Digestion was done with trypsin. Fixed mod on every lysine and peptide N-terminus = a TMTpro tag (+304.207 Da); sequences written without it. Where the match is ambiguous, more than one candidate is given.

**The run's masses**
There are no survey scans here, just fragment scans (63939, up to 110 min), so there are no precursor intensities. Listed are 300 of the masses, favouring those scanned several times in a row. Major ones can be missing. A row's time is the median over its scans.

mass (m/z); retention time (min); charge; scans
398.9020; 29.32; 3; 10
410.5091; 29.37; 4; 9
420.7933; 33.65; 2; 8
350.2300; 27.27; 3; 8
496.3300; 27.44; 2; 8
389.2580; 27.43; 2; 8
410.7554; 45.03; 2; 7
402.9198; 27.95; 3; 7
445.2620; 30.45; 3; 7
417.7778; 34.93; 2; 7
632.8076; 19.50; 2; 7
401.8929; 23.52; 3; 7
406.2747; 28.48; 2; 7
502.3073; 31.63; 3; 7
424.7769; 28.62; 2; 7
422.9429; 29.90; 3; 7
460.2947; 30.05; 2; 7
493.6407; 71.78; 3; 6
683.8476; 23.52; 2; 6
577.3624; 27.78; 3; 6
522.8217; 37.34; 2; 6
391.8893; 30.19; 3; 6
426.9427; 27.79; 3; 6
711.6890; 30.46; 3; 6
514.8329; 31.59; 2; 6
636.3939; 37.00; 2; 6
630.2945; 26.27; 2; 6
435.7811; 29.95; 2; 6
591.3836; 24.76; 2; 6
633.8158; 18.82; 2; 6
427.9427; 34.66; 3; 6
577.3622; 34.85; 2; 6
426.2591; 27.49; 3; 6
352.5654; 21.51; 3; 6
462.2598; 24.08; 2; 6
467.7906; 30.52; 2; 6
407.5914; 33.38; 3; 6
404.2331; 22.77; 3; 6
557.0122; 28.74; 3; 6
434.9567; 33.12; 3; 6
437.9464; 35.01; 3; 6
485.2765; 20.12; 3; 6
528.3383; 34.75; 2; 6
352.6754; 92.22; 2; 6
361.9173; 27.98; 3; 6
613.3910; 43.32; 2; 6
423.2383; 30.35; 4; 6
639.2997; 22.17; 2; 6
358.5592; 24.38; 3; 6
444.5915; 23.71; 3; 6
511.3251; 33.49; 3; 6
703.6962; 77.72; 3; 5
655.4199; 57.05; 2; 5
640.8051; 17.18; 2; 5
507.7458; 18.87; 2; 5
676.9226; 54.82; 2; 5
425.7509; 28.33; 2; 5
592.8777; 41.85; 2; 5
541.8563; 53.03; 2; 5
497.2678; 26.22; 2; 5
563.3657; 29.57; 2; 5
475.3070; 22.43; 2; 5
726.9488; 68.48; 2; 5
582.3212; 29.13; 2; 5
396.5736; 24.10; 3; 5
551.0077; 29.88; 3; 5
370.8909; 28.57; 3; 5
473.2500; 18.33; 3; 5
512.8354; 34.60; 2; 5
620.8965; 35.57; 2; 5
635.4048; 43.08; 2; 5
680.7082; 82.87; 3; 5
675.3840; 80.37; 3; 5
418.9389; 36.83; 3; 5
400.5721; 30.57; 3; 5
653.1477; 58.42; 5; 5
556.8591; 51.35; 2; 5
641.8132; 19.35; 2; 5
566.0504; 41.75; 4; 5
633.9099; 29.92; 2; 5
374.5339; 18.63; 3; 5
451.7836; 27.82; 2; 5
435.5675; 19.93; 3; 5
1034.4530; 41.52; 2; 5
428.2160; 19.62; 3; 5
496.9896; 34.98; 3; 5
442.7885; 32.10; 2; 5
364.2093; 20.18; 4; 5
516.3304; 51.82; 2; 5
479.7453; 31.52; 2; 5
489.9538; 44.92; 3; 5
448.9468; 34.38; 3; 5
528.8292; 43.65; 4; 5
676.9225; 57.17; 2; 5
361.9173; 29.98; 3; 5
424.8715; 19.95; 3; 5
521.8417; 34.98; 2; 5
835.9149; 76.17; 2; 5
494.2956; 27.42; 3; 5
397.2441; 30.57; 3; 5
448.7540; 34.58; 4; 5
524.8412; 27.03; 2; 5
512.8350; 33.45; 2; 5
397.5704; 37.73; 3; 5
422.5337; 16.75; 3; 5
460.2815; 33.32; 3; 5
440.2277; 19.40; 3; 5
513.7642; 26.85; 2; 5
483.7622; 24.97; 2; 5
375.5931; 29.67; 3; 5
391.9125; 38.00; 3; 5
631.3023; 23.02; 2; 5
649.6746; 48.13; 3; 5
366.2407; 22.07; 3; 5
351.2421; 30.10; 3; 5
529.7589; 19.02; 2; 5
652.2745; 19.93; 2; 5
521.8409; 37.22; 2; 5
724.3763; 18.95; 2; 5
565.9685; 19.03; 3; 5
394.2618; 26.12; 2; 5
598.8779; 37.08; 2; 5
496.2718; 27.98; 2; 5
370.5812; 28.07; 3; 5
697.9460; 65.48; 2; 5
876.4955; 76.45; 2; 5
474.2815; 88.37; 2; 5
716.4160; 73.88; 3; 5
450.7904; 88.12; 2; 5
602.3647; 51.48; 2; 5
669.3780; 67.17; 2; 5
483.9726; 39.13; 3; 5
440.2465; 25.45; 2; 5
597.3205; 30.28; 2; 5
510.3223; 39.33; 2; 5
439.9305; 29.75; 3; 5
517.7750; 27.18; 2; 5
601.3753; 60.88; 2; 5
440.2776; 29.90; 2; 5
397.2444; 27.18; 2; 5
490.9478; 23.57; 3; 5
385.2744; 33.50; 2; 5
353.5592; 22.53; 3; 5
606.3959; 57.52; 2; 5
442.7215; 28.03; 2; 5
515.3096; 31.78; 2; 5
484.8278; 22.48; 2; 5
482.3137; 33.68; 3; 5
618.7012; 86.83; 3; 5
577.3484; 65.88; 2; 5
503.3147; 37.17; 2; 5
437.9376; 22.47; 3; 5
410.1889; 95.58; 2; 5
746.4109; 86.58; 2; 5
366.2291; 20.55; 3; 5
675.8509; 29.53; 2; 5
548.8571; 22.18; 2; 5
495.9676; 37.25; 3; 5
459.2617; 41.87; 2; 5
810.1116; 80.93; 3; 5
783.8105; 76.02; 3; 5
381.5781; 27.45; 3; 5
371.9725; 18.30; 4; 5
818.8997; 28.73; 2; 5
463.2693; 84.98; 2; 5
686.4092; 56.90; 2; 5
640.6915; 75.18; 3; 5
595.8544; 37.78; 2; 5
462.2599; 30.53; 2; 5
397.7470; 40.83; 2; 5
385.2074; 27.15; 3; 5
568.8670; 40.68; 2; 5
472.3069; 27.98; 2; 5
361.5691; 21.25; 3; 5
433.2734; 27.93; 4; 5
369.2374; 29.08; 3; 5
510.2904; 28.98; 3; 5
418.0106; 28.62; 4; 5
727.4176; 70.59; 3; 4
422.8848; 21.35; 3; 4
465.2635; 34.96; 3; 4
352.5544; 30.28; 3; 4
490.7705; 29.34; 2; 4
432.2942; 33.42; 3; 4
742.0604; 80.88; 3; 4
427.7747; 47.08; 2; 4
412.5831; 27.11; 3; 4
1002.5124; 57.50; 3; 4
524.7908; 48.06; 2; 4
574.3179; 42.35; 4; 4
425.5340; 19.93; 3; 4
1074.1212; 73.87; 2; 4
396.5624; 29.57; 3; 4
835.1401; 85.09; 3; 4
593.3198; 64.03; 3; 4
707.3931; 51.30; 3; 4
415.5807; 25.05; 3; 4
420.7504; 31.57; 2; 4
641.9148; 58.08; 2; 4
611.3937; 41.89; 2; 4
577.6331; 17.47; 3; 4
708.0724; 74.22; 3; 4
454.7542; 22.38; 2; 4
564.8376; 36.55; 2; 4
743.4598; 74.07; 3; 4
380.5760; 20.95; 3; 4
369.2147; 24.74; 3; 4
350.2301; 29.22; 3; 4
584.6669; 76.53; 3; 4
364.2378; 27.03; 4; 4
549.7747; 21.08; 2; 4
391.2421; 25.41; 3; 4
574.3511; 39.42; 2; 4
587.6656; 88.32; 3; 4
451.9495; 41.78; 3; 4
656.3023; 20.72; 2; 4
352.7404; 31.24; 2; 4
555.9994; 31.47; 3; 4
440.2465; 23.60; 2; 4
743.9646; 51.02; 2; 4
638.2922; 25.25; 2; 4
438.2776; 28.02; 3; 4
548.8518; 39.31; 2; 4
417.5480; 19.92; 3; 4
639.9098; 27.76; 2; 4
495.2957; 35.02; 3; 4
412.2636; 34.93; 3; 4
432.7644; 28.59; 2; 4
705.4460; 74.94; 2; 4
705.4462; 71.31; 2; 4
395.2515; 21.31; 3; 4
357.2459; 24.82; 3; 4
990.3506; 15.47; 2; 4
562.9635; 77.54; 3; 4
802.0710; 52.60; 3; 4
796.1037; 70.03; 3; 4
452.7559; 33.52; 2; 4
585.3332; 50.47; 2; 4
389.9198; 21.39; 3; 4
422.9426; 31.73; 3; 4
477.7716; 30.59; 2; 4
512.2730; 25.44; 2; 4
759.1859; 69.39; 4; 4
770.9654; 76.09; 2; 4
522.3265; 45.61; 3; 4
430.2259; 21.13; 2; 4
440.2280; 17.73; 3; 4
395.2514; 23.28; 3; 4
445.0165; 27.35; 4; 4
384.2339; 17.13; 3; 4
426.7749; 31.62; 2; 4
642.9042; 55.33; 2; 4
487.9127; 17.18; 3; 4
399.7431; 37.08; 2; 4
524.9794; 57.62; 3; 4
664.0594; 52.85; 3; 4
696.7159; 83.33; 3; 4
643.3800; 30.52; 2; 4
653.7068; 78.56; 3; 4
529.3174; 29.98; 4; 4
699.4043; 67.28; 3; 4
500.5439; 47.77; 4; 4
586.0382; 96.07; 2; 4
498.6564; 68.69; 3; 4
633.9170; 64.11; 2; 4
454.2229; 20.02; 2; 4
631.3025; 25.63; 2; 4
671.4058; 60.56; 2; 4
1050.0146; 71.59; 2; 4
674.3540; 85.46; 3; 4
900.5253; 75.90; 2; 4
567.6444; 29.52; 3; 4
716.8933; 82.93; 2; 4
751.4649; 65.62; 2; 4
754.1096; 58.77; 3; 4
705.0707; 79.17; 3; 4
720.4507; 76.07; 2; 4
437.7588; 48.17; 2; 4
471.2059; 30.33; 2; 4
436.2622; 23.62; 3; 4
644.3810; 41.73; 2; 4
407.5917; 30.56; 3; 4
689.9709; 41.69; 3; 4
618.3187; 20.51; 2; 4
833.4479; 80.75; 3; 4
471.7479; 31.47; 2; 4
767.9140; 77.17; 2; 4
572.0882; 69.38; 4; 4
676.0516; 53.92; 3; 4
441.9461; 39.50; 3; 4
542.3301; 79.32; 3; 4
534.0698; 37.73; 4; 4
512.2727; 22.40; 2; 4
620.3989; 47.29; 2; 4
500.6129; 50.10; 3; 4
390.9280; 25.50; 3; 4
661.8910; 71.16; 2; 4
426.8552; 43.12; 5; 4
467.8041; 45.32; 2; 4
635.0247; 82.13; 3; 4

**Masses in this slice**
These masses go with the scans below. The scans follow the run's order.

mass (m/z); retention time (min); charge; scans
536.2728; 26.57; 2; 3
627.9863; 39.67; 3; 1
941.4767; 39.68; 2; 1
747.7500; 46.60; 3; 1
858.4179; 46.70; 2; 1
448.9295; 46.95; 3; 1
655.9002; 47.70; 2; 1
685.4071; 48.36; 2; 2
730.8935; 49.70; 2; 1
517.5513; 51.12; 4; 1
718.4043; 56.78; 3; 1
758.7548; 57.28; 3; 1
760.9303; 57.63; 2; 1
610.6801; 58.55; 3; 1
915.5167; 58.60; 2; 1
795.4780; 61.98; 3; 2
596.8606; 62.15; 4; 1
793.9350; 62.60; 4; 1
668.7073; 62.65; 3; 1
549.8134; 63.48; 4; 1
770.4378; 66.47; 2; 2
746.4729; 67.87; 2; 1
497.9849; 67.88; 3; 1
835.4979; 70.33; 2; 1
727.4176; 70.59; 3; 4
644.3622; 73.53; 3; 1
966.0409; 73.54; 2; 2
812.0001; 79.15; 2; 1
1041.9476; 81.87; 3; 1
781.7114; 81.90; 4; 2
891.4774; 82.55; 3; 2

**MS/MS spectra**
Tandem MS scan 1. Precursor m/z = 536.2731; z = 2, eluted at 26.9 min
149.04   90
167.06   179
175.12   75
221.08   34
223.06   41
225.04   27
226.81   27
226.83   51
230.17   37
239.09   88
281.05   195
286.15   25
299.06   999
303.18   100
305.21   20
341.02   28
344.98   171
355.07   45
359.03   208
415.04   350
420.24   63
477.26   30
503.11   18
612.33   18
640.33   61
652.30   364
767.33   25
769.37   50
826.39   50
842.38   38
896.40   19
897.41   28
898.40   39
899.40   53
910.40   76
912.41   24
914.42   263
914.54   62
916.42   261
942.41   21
Assignments: y1 +R 175.12, y3 +GA 303.18, y6 +GYE 652.30, b1 +N(deam) 420.24, b2 +G 477.26, b3 +Y 640.33, b4 +E 769.37, b5 +G 826.39, y3-NH3 286.15, a3 612.33, cleaved tag 305.21
Proposed sequence: N(deam)GYEGAR
ID confidence: 99%
Other possibilities: -

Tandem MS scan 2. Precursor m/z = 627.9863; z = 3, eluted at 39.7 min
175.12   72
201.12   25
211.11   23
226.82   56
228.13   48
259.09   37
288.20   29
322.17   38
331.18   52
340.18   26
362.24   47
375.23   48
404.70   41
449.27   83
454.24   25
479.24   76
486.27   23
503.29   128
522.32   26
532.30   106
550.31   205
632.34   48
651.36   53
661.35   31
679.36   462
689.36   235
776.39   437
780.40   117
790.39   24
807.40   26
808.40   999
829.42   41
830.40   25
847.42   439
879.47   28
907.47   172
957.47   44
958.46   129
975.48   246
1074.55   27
Assignments: y1 +R 175.12, y2 +L 288.20, y3 +S 375.23, y4 +Q 503.29, y5 +E 632.34, y6 +G 689.36, y7 +S 776.39, y8 +A 847.42, y9 +Q 975.48, y10 +V 1074.55, b1 +G 362.24, b2 +S 449.27, b3 +T 550.31, b4 +E 679.36, b5 +E 808.40, b6 +V 907.47, y4-NH3 486.27, y8-H2O 829.42, y8-NH3 830.40, y9-H2O 957.47, y9-NH3 958.46, y9-H2O 2+ 479.24, b3-H2O 532.30, b4-H2O 661.35, b5-H2O 790.39, a3 522.32, a4 651.36, a5 780.40, a6 879.47, SL internal 201.12, VQ internal 228.13, EE internal 259.09
Proposed sequence: GSTEEVQASGEQSLR
ID confidence: 99%
Other possibilities: -

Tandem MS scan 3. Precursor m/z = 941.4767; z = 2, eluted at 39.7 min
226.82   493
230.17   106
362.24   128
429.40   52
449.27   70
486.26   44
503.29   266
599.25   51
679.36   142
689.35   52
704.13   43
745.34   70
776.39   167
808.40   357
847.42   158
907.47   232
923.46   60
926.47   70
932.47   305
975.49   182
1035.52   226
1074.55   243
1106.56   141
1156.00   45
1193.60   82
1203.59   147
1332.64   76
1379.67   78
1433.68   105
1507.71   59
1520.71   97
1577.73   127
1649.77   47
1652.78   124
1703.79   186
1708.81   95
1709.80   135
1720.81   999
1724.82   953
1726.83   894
Same neutral mass as scan 2, at another charge and at about the same time. The peaks in common include scan 2's b5, b6, y4, y6, y7, y8, y9 and y10.
Assignments: y4 503.29, y6 +GE 689.35, y7 +S 776.39, y8 +A 847.42, y9 +Q 975.49, y10 +V 1074.55, y11 +E 1203.59, y12 +E 1332.64, y13 +T 1433.68, y14 +S 1520.71, b1 +G 362.24, b2 +S 449.27, b4 +TE 679.36, b5 +E 808.40, b6 +V 907.47, b7 +Q 1035.52, b8 +A 1106.56, b9 +S 1193.60, b11 +GE 1379.67, b12 +Q 1507.71, y4-NH3 486.26, b13-NH3 1577.73, parent-H2O 2+ 932.47
Proposed sequence: GSTEEVQASGEQSLR
ID confidence: 99%
Other possibilities: -

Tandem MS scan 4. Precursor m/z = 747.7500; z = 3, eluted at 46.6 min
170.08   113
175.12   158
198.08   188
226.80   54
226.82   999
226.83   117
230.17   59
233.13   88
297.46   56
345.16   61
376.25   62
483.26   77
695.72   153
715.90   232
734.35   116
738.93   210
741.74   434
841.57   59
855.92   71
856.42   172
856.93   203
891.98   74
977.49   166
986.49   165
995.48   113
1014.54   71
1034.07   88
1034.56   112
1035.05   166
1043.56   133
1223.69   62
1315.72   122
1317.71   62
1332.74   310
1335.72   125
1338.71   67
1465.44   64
Assignments: nothing assigned
Proposed sequence: no confident match

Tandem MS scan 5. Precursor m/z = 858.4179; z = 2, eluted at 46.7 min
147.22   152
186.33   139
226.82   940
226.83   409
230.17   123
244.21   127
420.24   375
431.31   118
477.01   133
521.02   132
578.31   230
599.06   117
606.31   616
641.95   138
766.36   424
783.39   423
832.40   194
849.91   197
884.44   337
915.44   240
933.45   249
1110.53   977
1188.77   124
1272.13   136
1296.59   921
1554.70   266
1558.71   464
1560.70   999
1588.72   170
Assignments: y6 783.39, y7 +T 884.44, y9 +PE 1110.53, y11 +GE 1296.59, b1 +D 420.24, b3 +GE 606.31, b5 +PE 832.40, b6 +T 933.45, y6-NH3 766.36, b6-H2O 915.44, a3 578.31, parent-NH3 2+ 849.91
Proposed sequence: DGEPETPPNNWR
ID confidence: 90%
Other possibilities: -

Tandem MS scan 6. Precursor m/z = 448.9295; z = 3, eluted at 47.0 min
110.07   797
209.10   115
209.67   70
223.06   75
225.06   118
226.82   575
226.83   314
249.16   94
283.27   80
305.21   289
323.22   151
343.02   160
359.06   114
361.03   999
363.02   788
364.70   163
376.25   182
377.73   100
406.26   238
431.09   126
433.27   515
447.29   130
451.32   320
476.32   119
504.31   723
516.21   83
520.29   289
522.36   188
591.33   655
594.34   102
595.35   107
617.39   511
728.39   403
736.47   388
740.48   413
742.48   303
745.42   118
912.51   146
Assignments: y4 520.29, y5 +A 591.33, y6 +H 728.39, y6 2+ 364.70, y8 +AL 912.51, b1 +Q 433.27, b2 +A 504.31, b3 +L 617.39, b4 2+ +H 377.73, a2 476.32, imm H 110.07, cleaved tag 305.21
Proposed sequence: QALHATMLR
ID confidence: 99%
Other possibilities: -

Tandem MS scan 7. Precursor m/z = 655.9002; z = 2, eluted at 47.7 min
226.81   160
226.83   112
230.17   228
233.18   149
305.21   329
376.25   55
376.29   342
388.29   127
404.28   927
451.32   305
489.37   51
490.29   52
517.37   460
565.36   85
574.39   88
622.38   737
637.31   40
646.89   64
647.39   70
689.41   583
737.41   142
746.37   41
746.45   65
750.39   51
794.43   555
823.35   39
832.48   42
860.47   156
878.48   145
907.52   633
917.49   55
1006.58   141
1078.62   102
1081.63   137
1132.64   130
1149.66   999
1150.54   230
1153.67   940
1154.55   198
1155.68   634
Assignments: y1 +K 451.32, y2 +N 565.36, y3 +G 622.38, y4 +D 737.41, y5 +G 794.43, y6 +I 907.52, b1 +V 404.28, b2 +I 517.37, b3 +G 574.39, b4 +D 689.41, b6 +GN 860.47, a1 376.29, a2 489.37, a6 832.48, parent-H2O 2+ 646.89, parent-NH3 2+ 647.39, cleaved tag 305.21
Proposed sequence: VIGDGNK
ID confidence: 99%
Other possibilities: -

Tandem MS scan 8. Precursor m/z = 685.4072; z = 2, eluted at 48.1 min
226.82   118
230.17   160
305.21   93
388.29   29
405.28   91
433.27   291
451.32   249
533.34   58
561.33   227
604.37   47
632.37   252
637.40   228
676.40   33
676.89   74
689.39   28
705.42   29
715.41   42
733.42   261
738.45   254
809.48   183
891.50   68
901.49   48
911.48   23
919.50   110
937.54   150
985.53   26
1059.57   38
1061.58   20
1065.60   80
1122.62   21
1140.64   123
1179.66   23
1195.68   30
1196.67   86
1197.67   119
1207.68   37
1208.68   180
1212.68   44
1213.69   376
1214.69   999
Assignments: nothing assigned
Proposed sequence: no reliable match

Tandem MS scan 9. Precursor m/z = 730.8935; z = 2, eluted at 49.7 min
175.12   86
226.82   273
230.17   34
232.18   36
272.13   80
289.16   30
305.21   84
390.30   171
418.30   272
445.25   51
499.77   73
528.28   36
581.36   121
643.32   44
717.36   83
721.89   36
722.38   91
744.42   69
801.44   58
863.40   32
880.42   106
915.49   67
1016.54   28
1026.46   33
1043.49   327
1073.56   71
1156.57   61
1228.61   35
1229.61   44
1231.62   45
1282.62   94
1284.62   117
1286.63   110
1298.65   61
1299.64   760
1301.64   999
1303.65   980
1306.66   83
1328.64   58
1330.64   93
Assignments: y1 +R 175.12, y2 +N 289.16, y4 +GV 445.25, y7 +GNT 717.36, y8 +Y 880.42, y9 +Y 1043.49, b1 +I 418.30, b2 +Y 581.36, b3 +Y 744.42, b4 +G 801.44, b5 +N 915.49, b6 +T 1016.54, b7 +G 1073.56, y2-NH3 272.13, y6-NH3 643.32, y8-NH3 863.40, y9-NH3 1026.46, a1 390.30, parent-H2O 2+ 721.89, parent-NH3 2+ 722.38, cleaved tag 305.21
Proposed sequence: IYYGNTGVNR
ID confidence: 99%
Other possibilities: -

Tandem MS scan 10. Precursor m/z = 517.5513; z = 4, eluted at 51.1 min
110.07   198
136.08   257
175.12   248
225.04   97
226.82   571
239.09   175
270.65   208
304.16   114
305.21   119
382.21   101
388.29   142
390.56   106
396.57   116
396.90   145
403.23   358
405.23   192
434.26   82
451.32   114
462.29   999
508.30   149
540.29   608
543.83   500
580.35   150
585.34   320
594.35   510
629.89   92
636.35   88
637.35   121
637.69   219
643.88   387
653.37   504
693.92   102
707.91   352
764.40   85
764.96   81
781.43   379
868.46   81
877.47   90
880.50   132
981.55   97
Assignments: y1 +R 175.12, y2 +E 304.16, y3 +V 403.23, y4 +H 540.29, y4 2+ 270.65, y5 +L 653.37, y6 +Q 781.43, y7 +V 880.50, y8 +T 981.55, b1 +E 434.26, b3 2+ +GK 462.29, b4 2+ +Y 543.83, b5 2+ +T 594.35, b6 2+ +V 643.88, b7 2+ +Q 707.91, y5-NH3 636.35, y6-NH3 764.40, b5-H2O 2+ 585.34, imm H 110.07, imm Y 136.08, cleaved tag 305.21
Proposed sequence: EGKYTVQLHVER
ID confidence: 99%
Other possibilities: -

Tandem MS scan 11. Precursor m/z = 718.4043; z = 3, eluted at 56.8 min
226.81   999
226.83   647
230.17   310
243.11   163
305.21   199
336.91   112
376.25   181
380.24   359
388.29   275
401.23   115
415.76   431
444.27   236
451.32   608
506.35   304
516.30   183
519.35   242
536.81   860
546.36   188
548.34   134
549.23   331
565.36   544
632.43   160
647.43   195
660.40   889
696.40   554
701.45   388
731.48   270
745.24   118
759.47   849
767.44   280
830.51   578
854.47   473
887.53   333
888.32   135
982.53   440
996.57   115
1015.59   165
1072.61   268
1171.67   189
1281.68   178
Assignments: y1 +K 451.32, y2 +N 565.36, y3 +M 696.40, y4 +A 767.44, y5 +S 854.47, y6 +Q 982.53, b1 +A 376.25, b3 +VA 546.36, b5 +GG 660.40, b6 +V 759.47, b7 +A 830.51, b8 +G 887.53, b9 +Q 1015.59, b10 +G 1072.61, b11 +V 1171.67, y2-NH3 548.34, a6 731.48, GQG internal 243.11, cleaved tag 305.21
Proposed sequence: AVAGGVAGQGVQSAMNK
ID confidence: 99%
Other possibilities: -

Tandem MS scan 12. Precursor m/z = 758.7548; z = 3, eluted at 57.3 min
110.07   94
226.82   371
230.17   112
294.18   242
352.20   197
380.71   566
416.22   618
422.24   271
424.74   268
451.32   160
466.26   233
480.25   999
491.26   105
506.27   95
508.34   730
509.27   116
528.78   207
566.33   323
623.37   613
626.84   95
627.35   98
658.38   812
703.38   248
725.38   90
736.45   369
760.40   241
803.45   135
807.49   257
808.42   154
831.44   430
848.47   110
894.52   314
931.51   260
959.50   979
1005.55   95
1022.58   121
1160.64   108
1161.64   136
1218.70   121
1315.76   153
Assignments: y1 +K 451.32, y2 +G 508.34, y3 +D 623.37, y4 +L 736.45, y5 +A 807.49, y6 +S 894.52, y7 +Q 1022.58, y9 +PV 1218.70, y10 +P 1315.76, y10 2+ 658.38, b2 +FN 566.33, b3 +H 703.38, b3 2+ 352.20, b4 +G 760.40, b4 2+ 380.71, b5 +A 831.44, b5 2+ 416.22, b6 +Q 959.50, b6 2+ 480.25, b7 2+ +P 528.78, b9 2+ +PV 626.84, y7-NH3 1005.55, b11-H2O 2+ 725.38, a5 803.45, a6 931.51, PPV internal 294.18, QPPV internal 422.24, PPVQS internal 509.27, imm H 110.07, b9 2+ isotope 627.35
Proposed sequence: FNHGAQPPVQSALDGK
ID confidence: 99%
Other possibilities: -

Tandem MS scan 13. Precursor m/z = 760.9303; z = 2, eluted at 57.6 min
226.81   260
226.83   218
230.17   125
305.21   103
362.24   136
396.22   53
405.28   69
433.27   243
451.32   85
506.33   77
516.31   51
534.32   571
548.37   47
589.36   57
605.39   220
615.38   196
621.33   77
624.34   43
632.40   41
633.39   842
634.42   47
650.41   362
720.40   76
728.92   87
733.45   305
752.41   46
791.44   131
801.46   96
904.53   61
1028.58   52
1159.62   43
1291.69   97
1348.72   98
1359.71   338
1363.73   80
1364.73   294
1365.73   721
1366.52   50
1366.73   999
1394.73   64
Assignments: y8 801.46, y10 +QV 1028.58, y11 +M 1159.62, b1 +G 362.24, b3 +MQ 621.33, b4 +V 720.40, b5 +A 791.44, b6 +L 904.53, parent-NH3 2+ 752.41, cleaved tag 305.21
Proposed sequence: GMQVALGTNAVR
ID confidence: 90%
Other possibilities: -

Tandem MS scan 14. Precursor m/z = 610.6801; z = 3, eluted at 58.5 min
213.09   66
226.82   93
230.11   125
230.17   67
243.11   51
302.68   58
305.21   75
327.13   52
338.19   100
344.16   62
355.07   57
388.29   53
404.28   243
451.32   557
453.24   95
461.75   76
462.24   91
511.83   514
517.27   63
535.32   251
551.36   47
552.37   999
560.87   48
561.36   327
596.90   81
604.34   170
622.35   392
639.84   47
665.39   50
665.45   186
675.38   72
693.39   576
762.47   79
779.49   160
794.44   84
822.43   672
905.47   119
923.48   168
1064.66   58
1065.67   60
Assignments: y1 +K 451.32, y2 +T 552.37, y3 +L 665.45, y4 +N 779.49, b1 +V 404.28, b2 +M 535.32, b3 +S 622.35, b4 +A 693.39, b5 +E 822.43, b6 +T 923.48, y4-NH3 762.47, b3-H2O 604.34, b4-H2O 675.38, b6-H2O 905.47, a4 665.39, a5 794.44, TQ internal 230.11, QN internal 243.11, TQN internal 344.16, cleaved tag 305.21
Proposed sequence: VMSAETQNLTK
ID confidence: 99%
Other possibilities: -

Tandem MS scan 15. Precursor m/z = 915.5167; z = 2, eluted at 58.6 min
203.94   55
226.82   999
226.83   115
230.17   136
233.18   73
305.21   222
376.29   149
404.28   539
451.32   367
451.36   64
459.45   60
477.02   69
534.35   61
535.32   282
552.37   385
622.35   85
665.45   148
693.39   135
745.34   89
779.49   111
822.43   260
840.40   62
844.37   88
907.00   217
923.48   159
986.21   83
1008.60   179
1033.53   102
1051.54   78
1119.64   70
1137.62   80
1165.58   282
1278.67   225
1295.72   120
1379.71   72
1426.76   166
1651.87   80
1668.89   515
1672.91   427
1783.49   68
The same neutral mass as scan 14, at another charge and at about the same time. Shared peaks include scan 14's b3, b4, b5, b6, y1, y2, y3 and y4.
Assignments: y1 +K 451.32, y2 +T 552.37, y3 +L 665.45, y4 +N 779.49, y6 +TQ 1008.60, y9 +SAE 1295.72, y10 +M 1426.76, b1 +V 404.28, b2 +M 535.32, b3 +S 622.35, b4 +A 693.39, b5 +E 822.43, b6 +T 923.48, b7 +Q 1051.54, b8 +N 1165.58, b9 +L 1278.67, b10 +T 1379.71, y2-H2O 534.35, y7-H2O 1119.64, b7-H2O 1033.53, a1 376.29, parent-NH3 2+ 907.00, cleaved tag 305.21
Proposed sequence: VMSAETQNLTK
ID confidence: 99%
Other possibilities: -

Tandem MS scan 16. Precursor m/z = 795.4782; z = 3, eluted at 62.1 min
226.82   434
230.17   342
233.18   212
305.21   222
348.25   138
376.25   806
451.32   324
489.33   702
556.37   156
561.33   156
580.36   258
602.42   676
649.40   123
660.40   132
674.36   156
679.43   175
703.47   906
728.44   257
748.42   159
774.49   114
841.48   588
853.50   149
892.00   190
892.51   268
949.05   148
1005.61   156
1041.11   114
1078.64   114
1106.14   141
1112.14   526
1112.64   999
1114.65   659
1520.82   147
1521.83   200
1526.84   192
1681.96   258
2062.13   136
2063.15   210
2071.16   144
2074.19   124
Assignments: y1 +K 451.32, y2 +E 580.36, y3 +V 679.43, y4 2+ +K 556.37, y6 2+ +GE 649.40, y8 2+ +GT 728.44, y10 +PE 1681.96, y10 2+ 841.48, y11 2+ +T 892.00, b1 +A 376.25, b2 +L 489.33, b3 +L 602.42, b4 +T 703.47, b11 2+ 853.50, a1 348.25, cleaved tag 305.21, y11 2+ isotope 892.51
Proposed sequence: ALLTPEGTGEKVEK
ID confidence: 99%
Other possibilities: -

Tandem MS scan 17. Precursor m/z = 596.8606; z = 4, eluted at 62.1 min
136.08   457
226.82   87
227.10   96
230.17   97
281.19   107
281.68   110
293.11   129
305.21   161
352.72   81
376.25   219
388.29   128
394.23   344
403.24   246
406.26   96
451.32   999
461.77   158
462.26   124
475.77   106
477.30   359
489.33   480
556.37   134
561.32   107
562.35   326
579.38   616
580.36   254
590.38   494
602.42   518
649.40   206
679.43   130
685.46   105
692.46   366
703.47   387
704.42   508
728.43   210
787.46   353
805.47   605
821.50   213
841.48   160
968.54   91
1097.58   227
The same neutral mass as scan 16, at another charge and at about the same time. Recurring here: that scan's b4, y1, y2, y3, y4 2+, y6 2+, y8 2+ and y10 2+.
Assignments: y1 +K 451.32, y2 +E 580.36, y3 +V 679.43, y4 2+ +K 556.37, y6 2+ +GE 649.40, y8 2+ +GT 728.43, y10 2+ +PE 841.48, y10 3+ 561.32, b1 +A 376.25, b2 +L 489.33, b3 +L 602.42, b4 +T 703.47, y2-H2O 562.35, y2-H2O 2+ 281.68, b4-H2O 685.46, PE internal 227.10, cleaved tag 305.21
Proposed sequence: ALLTPEGTGEKVEK
ID confidence: 99%
Other possibilities: -

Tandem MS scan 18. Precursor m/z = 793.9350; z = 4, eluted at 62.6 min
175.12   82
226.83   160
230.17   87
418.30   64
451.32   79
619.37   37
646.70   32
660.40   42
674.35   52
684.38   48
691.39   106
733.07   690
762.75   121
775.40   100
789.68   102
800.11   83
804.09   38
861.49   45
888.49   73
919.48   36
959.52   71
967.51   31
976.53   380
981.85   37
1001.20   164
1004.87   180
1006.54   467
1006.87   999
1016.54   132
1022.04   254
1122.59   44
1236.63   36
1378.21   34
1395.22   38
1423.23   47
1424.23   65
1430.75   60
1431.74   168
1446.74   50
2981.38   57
Assignments: y1 +R 175.12, y6 674.35, y7 +T 775.40, y8 +L 888.49, y9 +A 959.52, y10 +Y 1122.59, y11 +N 1236.63, y17 3+ 733.07, y22 2+ 1378.21, b1 +L 418.30, b3 +NS 619.37, b5 +LE 861.49, b6 +D 976.53, b13 3+ 684.38, b16 3+ +YAL 800.11, parent-NH3 4+ 789.68
Proposed sequence: LNSLEDVRKGSENYALTTNQGVR
ID confidence: 99%
Other possibilities: -

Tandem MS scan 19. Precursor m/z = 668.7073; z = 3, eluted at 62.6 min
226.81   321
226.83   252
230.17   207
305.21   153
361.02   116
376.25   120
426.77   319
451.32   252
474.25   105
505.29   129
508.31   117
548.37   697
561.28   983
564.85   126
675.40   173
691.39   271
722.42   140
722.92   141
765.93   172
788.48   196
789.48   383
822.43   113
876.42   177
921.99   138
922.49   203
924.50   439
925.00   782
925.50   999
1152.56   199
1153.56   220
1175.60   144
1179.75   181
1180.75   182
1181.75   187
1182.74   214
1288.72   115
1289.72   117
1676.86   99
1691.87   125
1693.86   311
Assignments: y4 474.25, y5 +S 561.28, y8 +SID 876.42, y10 +YI 1152.56, b2 2+ +KD 426.77, b3 2+ +Y 508.31, b4 2+ +I 564.85, b7 2+ +SID 722.42, b8 2+ +S 765.93, cleaved tag 305.21, b7 2+ isotope 722.92, y10 isotope 1153.56
Proposed sequence: KDYISIDSPMAR
ID confidence: 90%
Other possibilities: -

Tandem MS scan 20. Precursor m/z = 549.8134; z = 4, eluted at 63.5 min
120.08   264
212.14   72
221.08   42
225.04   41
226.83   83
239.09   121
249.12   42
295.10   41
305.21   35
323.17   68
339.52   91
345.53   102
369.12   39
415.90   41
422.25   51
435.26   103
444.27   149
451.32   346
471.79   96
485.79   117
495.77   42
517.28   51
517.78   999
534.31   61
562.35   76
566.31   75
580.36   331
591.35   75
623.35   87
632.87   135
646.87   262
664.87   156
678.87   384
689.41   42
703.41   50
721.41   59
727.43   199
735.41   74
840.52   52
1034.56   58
Assignments: y1 +K 451.32, y2 +E 580.36, y3 +F 727.43, y4 +L 840.52, b5 2+ 444.27, b6 +M(ox) 1034.56, b6 2+ 517.78, b7 2+ +P 566.31, b9 2+ +PQ 678.87, b10 2+ +L 735.41, y2-H2O 562.35, b5-H2O 2+ 435.26, PPQ internal 323.17, imm F 120.08, cleaved tag 305.21
Proposed sequence: RVPETM(ox)PPQLFEK
ID confidence: 99%
Other possibilities: -

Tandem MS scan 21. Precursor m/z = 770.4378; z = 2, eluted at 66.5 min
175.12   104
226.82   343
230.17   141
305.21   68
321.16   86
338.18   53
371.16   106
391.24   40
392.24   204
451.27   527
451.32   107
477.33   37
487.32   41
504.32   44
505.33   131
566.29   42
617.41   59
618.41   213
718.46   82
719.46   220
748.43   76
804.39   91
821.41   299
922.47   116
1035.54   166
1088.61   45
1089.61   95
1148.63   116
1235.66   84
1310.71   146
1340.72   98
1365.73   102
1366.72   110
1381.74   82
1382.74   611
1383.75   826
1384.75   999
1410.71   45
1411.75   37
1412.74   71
Assignments: y1 +R 175.12, y2 +Y 338.18, y3 +I 451.27, y4 +D 566.29, y7 +PGT 821.41, y8 +T 922.47, y9 +L 1035.54, y10 +I 1148.63, b1 +S 392.24, b2 +I 505.33, b3 +L 618.41, b4 +T 719.46, b8 1089.61, y2-NH3 321.16, y7-NH3 804.39, b2-H2O 487.32, a2 477.33, PGTD internal 371.16, cleaved tag 305.21
Proposed sequence: SILTPGTDIYR
ID confidence: 99%
Other possibilities: -

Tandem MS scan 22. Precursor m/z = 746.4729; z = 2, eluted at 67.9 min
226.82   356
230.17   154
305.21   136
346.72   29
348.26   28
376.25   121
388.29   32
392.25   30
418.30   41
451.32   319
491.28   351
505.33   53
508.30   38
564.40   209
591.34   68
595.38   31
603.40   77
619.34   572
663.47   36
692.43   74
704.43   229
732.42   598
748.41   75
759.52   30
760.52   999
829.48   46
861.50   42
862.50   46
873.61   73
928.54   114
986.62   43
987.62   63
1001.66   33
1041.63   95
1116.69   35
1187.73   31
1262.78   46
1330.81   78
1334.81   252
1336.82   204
Assignments: y1 +K 451.32, y2 +L 564.40, y3 +V 663.47, y4 +P 760.52, y5 +I 873.61, y6 +Q 1001.66, y7 +D 1116.69, b1 +A 376.25, b2 +D 491.28, b3 +Q 619.34, b4 +I 732.42, b5 +P 829.48, b6 +V 928.54, b7 +L 1041.63, a1 348.26, a3 591.34, a4 704.43, cleaved tag 305.21
Proposed sequence: ADQIPVLK
ID confidence: 99%
Other possibilities: -

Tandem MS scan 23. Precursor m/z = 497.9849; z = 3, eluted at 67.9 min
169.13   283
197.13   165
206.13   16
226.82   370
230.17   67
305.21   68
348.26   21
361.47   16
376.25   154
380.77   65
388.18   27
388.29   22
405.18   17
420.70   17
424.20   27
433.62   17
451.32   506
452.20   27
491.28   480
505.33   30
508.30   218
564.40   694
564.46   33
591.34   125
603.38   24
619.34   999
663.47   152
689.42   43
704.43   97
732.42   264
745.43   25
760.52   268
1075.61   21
Same neutral mass as scan 22, in a different charge state and at about the same time. Recurring here: that scan's b1, b2, b3, b4, y1, y2, y3 and y4.
Assignments: y1 +K 451.32, y2 +L 564.40, y3 +V 663.47, y4 +P 760.52, y4 2+ 380.77, b1 +A 376.25, b2 +D 491.28, b3 +Q 619.34, b4 +I 732.42, a1 348.26, a3 591.34, a4 704.43, PV-CO internal 169.13, PV internal 197.13, cleaved tag 305.21
Proposed sequence: ADQIPVLK
ID confidence: 99%
Other possibilities: -

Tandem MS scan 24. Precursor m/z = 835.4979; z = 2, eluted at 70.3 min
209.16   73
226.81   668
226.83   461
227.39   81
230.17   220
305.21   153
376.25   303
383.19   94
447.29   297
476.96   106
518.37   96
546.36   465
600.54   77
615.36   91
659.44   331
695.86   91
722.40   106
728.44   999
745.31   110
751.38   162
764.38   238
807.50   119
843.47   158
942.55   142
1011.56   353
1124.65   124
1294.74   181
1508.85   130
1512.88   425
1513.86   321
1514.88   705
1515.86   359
Assignments: y5 615.36, y6 +L 728.44, y7 +N(deam) 843.47, y9 +PA 1011.56, y10 +L 1124.65, y12 +AV 1294.74, b1 +A 376.25, b2 +A 447.29, b3 +V 546.36, b4 +L 659.44, b7 +PAN(deam) 942.55, a3 518.37, cleaved tag 305.21
Proposed sequence: AAVLPAN(deam)LIQAQR
ID confidence: 99%
Other possibilities: -

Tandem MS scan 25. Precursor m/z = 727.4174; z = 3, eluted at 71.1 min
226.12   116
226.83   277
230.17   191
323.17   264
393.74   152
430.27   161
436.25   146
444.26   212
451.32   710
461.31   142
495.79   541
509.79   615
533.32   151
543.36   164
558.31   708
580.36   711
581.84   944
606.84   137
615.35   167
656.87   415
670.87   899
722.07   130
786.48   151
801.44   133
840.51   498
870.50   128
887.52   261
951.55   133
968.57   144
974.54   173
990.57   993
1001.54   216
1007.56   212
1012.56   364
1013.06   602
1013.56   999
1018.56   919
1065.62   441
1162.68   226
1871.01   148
Relative to scan 20, the neutral mass is about 15.99 Da lighter. The peaks in common include scan 20's b5 2+, y1, y2 and y4. Moved by the same mass, divided by the ion's charge: that scan's b6 to 1018.56, b6 2+ to 509.79, b7 2+ to 558.31, b9 2+ to 670.87.
Assignments: y1 +K 451.32, y2 +E 580.36, y4 +LF 840.51, y5 +Q 968.57, y6 +P 1065.62, y6 2+ 533.32, y7 +P 1162.68, y7 2+ 581.84, b1 +R 461.31, b4 +VPE 786.48, b4 2+ 393.74, b5 +T 887.52, b5 2+ 444.26, b6 +M 1018.56, b6 2+ 509.79, b7 2+ +P 558.31, b8 2+ +P 606.84, b9 2+ +Q 670.87, y5-NH3 951.55, b2-NH3 543.36, b5-NH3 870.50, b6-NH3 1001.54, a6 990.57, PQ internal 226.12, PPQ internal 323.17, PPQL internal 436.25
Proposed sequence: RVPETMPPQLFEK
ID confidence: 99%
Other possibilities: -

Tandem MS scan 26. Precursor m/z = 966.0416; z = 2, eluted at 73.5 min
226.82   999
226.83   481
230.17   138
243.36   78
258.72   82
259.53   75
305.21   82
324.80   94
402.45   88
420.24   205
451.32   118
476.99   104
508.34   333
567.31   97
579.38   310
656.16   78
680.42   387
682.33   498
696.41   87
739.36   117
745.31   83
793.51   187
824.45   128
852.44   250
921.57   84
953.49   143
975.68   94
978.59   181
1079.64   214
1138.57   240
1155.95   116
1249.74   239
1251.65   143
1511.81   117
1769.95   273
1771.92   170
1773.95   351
Assignments: y1 +K 451.32, y2 +G 508.34, y3 +A 579.38, y4 +T 680.42, y5 +L 793.51, y6 +Q 921.57, y7 +G 978.59, y8 +T 1079.64, y10 +GL 1249.74, b1 +D 420.24, b2 +F 567.31, b3 +D 682.33, b4 +G 739.36, b5 +L 852.44, b6 +T 953.49, b8 +GQ 1138.57, b9 +L 1251.65, a5 824.45, cleaved tag 305.21
Proposed sequence: DFDGLTGQLTAGK
ID confidence: 99%
Other possibilities: -

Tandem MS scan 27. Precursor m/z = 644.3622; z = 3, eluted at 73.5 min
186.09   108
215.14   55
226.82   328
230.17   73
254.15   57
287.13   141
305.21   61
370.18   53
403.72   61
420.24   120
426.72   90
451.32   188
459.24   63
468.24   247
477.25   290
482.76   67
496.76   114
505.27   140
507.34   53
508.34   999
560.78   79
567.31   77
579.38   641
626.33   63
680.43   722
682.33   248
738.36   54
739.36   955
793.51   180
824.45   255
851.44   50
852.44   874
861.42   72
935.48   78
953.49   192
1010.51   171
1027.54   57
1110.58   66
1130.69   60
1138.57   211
Same neutral mass as scan 26, at another charge and at about the same time. The peaks in common include that scan's b5, b6, b8, y1, y2, y3, y4 and y5.
Assignments: y1 +K 451.32, y2 +G 508.34, y3 +A 579.38, y4 +T 680.43, y5 +L 793.51, b1 +D 420.24, b2 +F 567.31, b3 +D 682.33, b4 +G 739.36, b5 +L 852.44, b6 +T 953.49, b7 +G 1010.51, b8 +Q 1138.57, b6-H2O 935.48, a5 824.45, a8 1110.58, GQ internal 186.09, LT internal 215.14, TGQ internal 287.13, cleaved tag 305.21
Proposed sequence: DFDGLTGQLTAGK
ID confidence: 99%
Other possibilities: -

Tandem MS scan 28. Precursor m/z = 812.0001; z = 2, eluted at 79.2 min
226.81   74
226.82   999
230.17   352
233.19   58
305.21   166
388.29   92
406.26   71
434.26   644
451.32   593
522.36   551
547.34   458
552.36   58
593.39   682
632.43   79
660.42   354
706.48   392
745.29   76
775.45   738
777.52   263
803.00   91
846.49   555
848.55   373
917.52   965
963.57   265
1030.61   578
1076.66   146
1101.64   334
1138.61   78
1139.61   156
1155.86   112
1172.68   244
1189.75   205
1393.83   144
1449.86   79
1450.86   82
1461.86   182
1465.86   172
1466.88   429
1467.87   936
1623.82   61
Assignments: y1 +K 451.32, y2 +A 522.36, y3 +A 593.39, y4 +I 706.48, y5 +A 777.52, y6 +A 848.55, y7 +D 963.57, y8 +L 1076.66, y9 +L 1189.75, b1 +E 434.26, b2 +L 547.34, b3 +L 660.42, b4 +D 775.45, b5 +A 846.49, b6 +A 917.52, b7 +I 1030.61, b8 +A 1101.64, b9 +A 1172.68, a1 406.26, a3 632.43, parent-H2O 2+ 803.00, cleaved tag 305.21
Proposed sequence: ELLDAAIAAK
ID confidence: 99%
Other possibilities: -

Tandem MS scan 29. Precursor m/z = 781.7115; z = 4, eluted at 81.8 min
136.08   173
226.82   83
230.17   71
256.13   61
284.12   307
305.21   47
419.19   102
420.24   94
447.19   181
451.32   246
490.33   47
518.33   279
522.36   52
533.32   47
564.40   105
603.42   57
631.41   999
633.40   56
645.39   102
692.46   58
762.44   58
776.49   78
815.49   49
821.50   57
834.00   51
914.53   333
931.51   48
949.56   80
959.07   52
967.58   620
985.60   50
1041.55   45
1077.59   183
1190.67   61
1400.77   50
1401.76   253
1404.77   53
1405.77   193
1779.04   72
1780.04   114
Assignments: y1 +K 451.32, y2 +L 564.40, y3 +Q 692.46, y4 +E 821.50, y5 +Q 949.56, y8 2+ +KGI 776.49, y9 2+ +D 834.00, y12 2+ +PAV 967.58, y12 3+ 645.39, b3 +GGV 518.33, b4 +I 631.41, b7 +PGE 914.53, b8 +Y 1077.59, b9 +I 1190.67, y12-NH3 2+ 959.07, a3 490.33, a4 603.42, PGE internal 284.12, PGEY internal 447.19, PAVDK internal 815.49, imm Y 136.08, cleaved tag 305.21
Proposed sequence: GGVIPGEYIPAVDKGIQEQLK
ID confidence: 99%
Other possibilities: -

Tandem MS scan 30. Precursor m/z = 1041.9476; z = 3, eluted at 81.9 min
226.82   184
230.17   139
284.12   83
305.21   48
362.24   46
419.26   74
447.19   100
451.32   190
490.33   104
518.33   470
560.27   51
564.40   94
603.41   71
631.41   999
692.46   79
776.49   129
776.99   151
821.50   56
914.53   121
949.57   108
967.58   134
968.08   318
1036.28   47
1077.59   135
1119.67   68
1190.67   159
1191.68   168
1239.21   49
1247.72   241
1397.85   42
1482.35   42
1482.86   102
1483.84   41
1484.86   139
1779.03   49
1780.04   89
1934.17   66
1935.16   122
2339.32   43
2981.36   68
Same neutral mass as scan 29, at another charge and at about the same time. The peaks in common include scan 29's b9, y1, y2, y3, y4, y5, y8 2+ and y12 2+.
Assignments: y1 +K 451.32, y2 +L 564.40, y3 +Q 692.46, y4 +E 821.50, y5 +Q 949.57, y7 +GI 1119.67, y8 2+ +K 776.49, y12 1934.17, y12 2+ 967.58, b1 +G 362.24, b2 +G 419.26, b3 +V 518.33, b4 +I 631.41, b7 +PGE 914.53, b8 +Y 1077.59, b9 +I 1190.67, a3 490.33, a4 603.41, parent-NH3 3+ 1036.28, PGE internal 284.12, PGEY internal 447.19, PGEYI internal 560.27, cleaved tag 305.21, y8 2+ isotope 776.99, b9 isotope 1191.68, y12 isotope 1935.16
Proposed sequence: GGVIPGEYIPAVDKGIQEQLK
ID confidence: 99%
Other possibilities: -

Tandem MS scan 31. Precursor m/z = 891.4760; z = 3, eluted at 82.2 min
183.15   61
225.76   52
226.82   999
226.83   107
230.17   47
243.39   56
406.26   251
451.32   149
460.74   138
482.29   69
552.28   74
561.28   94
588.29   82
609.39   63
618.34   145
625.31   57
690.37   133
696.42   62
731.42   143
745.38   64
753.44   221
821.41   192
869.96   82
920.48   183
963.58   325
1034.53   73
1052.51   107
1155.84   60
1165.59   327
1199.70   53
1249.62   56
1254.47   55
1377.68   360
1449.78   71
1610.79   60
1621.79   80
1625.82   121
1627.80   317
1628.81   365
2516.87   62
Assignments: y1 +K 451.32, y3 +GT 609.39, y4 +S 696.42, y5 +G 753.44, y7 +PI 963.58, y7 2+ 482.29, b4 690.37, b5 +M 821.41, b6 +V 920.48, b7 +N 1034.53, b10 +SAG 1249.62, b13 +VFD 1610.79
Proposed sequence: DGVNMVNSAGVFDVPIGSGTK
ID confidence: 99%
Other possibilities: -

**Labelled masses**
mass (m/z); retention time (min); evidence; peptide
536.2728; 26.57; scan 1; N(deam)GYEGAR
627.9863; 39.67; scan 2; GSTEEVQASGEQSLR
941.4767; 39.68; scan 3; GSTEEVQASGEQSLR
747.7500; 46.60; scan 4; unassigned
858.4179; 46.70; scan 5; DGEPETPPNNWR
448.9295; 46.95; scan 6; QALHATMLR
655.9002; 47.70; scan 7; VIGDGNK
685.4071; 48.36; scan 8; unassigned
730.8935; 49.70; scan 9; IYYGNTGVNR
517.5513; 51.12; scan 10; EGKYTVQLHVER
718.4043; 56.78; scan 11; AVAGGVAGQGVQSAMNK
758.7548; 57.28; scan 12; FNHGAQPPVQSALDGK
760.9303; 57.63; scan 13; GMQVALGTNAVR
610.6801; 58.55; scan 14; VMSAETQNLTK
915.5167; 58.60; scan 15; VMSAETQNLTK
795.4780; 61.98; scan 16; ALLTPEGTGEKVEK
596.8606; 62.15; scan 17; ALLTPEGTGEKVEK
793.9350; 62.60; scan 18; LNSLEDVRKGSENYALTTNQGVR
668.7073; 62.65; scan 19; KDYISIDSPMAR
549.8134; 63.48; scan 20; RVPETM(ox)PPQLFEK
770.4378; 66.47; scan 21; SILTPGTDIYR
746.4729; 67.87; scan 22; ADQIPVLK
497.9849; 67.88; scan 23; ADQIPVLK
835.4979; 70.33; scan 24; AAVLPAN(deam)LIQAQR
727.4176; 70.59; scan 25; RVPETMPPQLFEK
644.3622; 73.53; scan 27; DFDGLTGQLTAGK
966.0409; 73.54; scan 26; DFDGLTGQLTAGK
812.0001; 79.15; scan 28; ELLDAAIAAK
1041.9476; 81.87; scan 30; GGVIPGEYIPAVDKGIQEQLK
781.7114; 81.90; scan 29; GGVIPGEYIPAVDKGIQEQLK
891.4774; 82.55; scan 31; DGVNMVNSAGVFDVPIGSGTK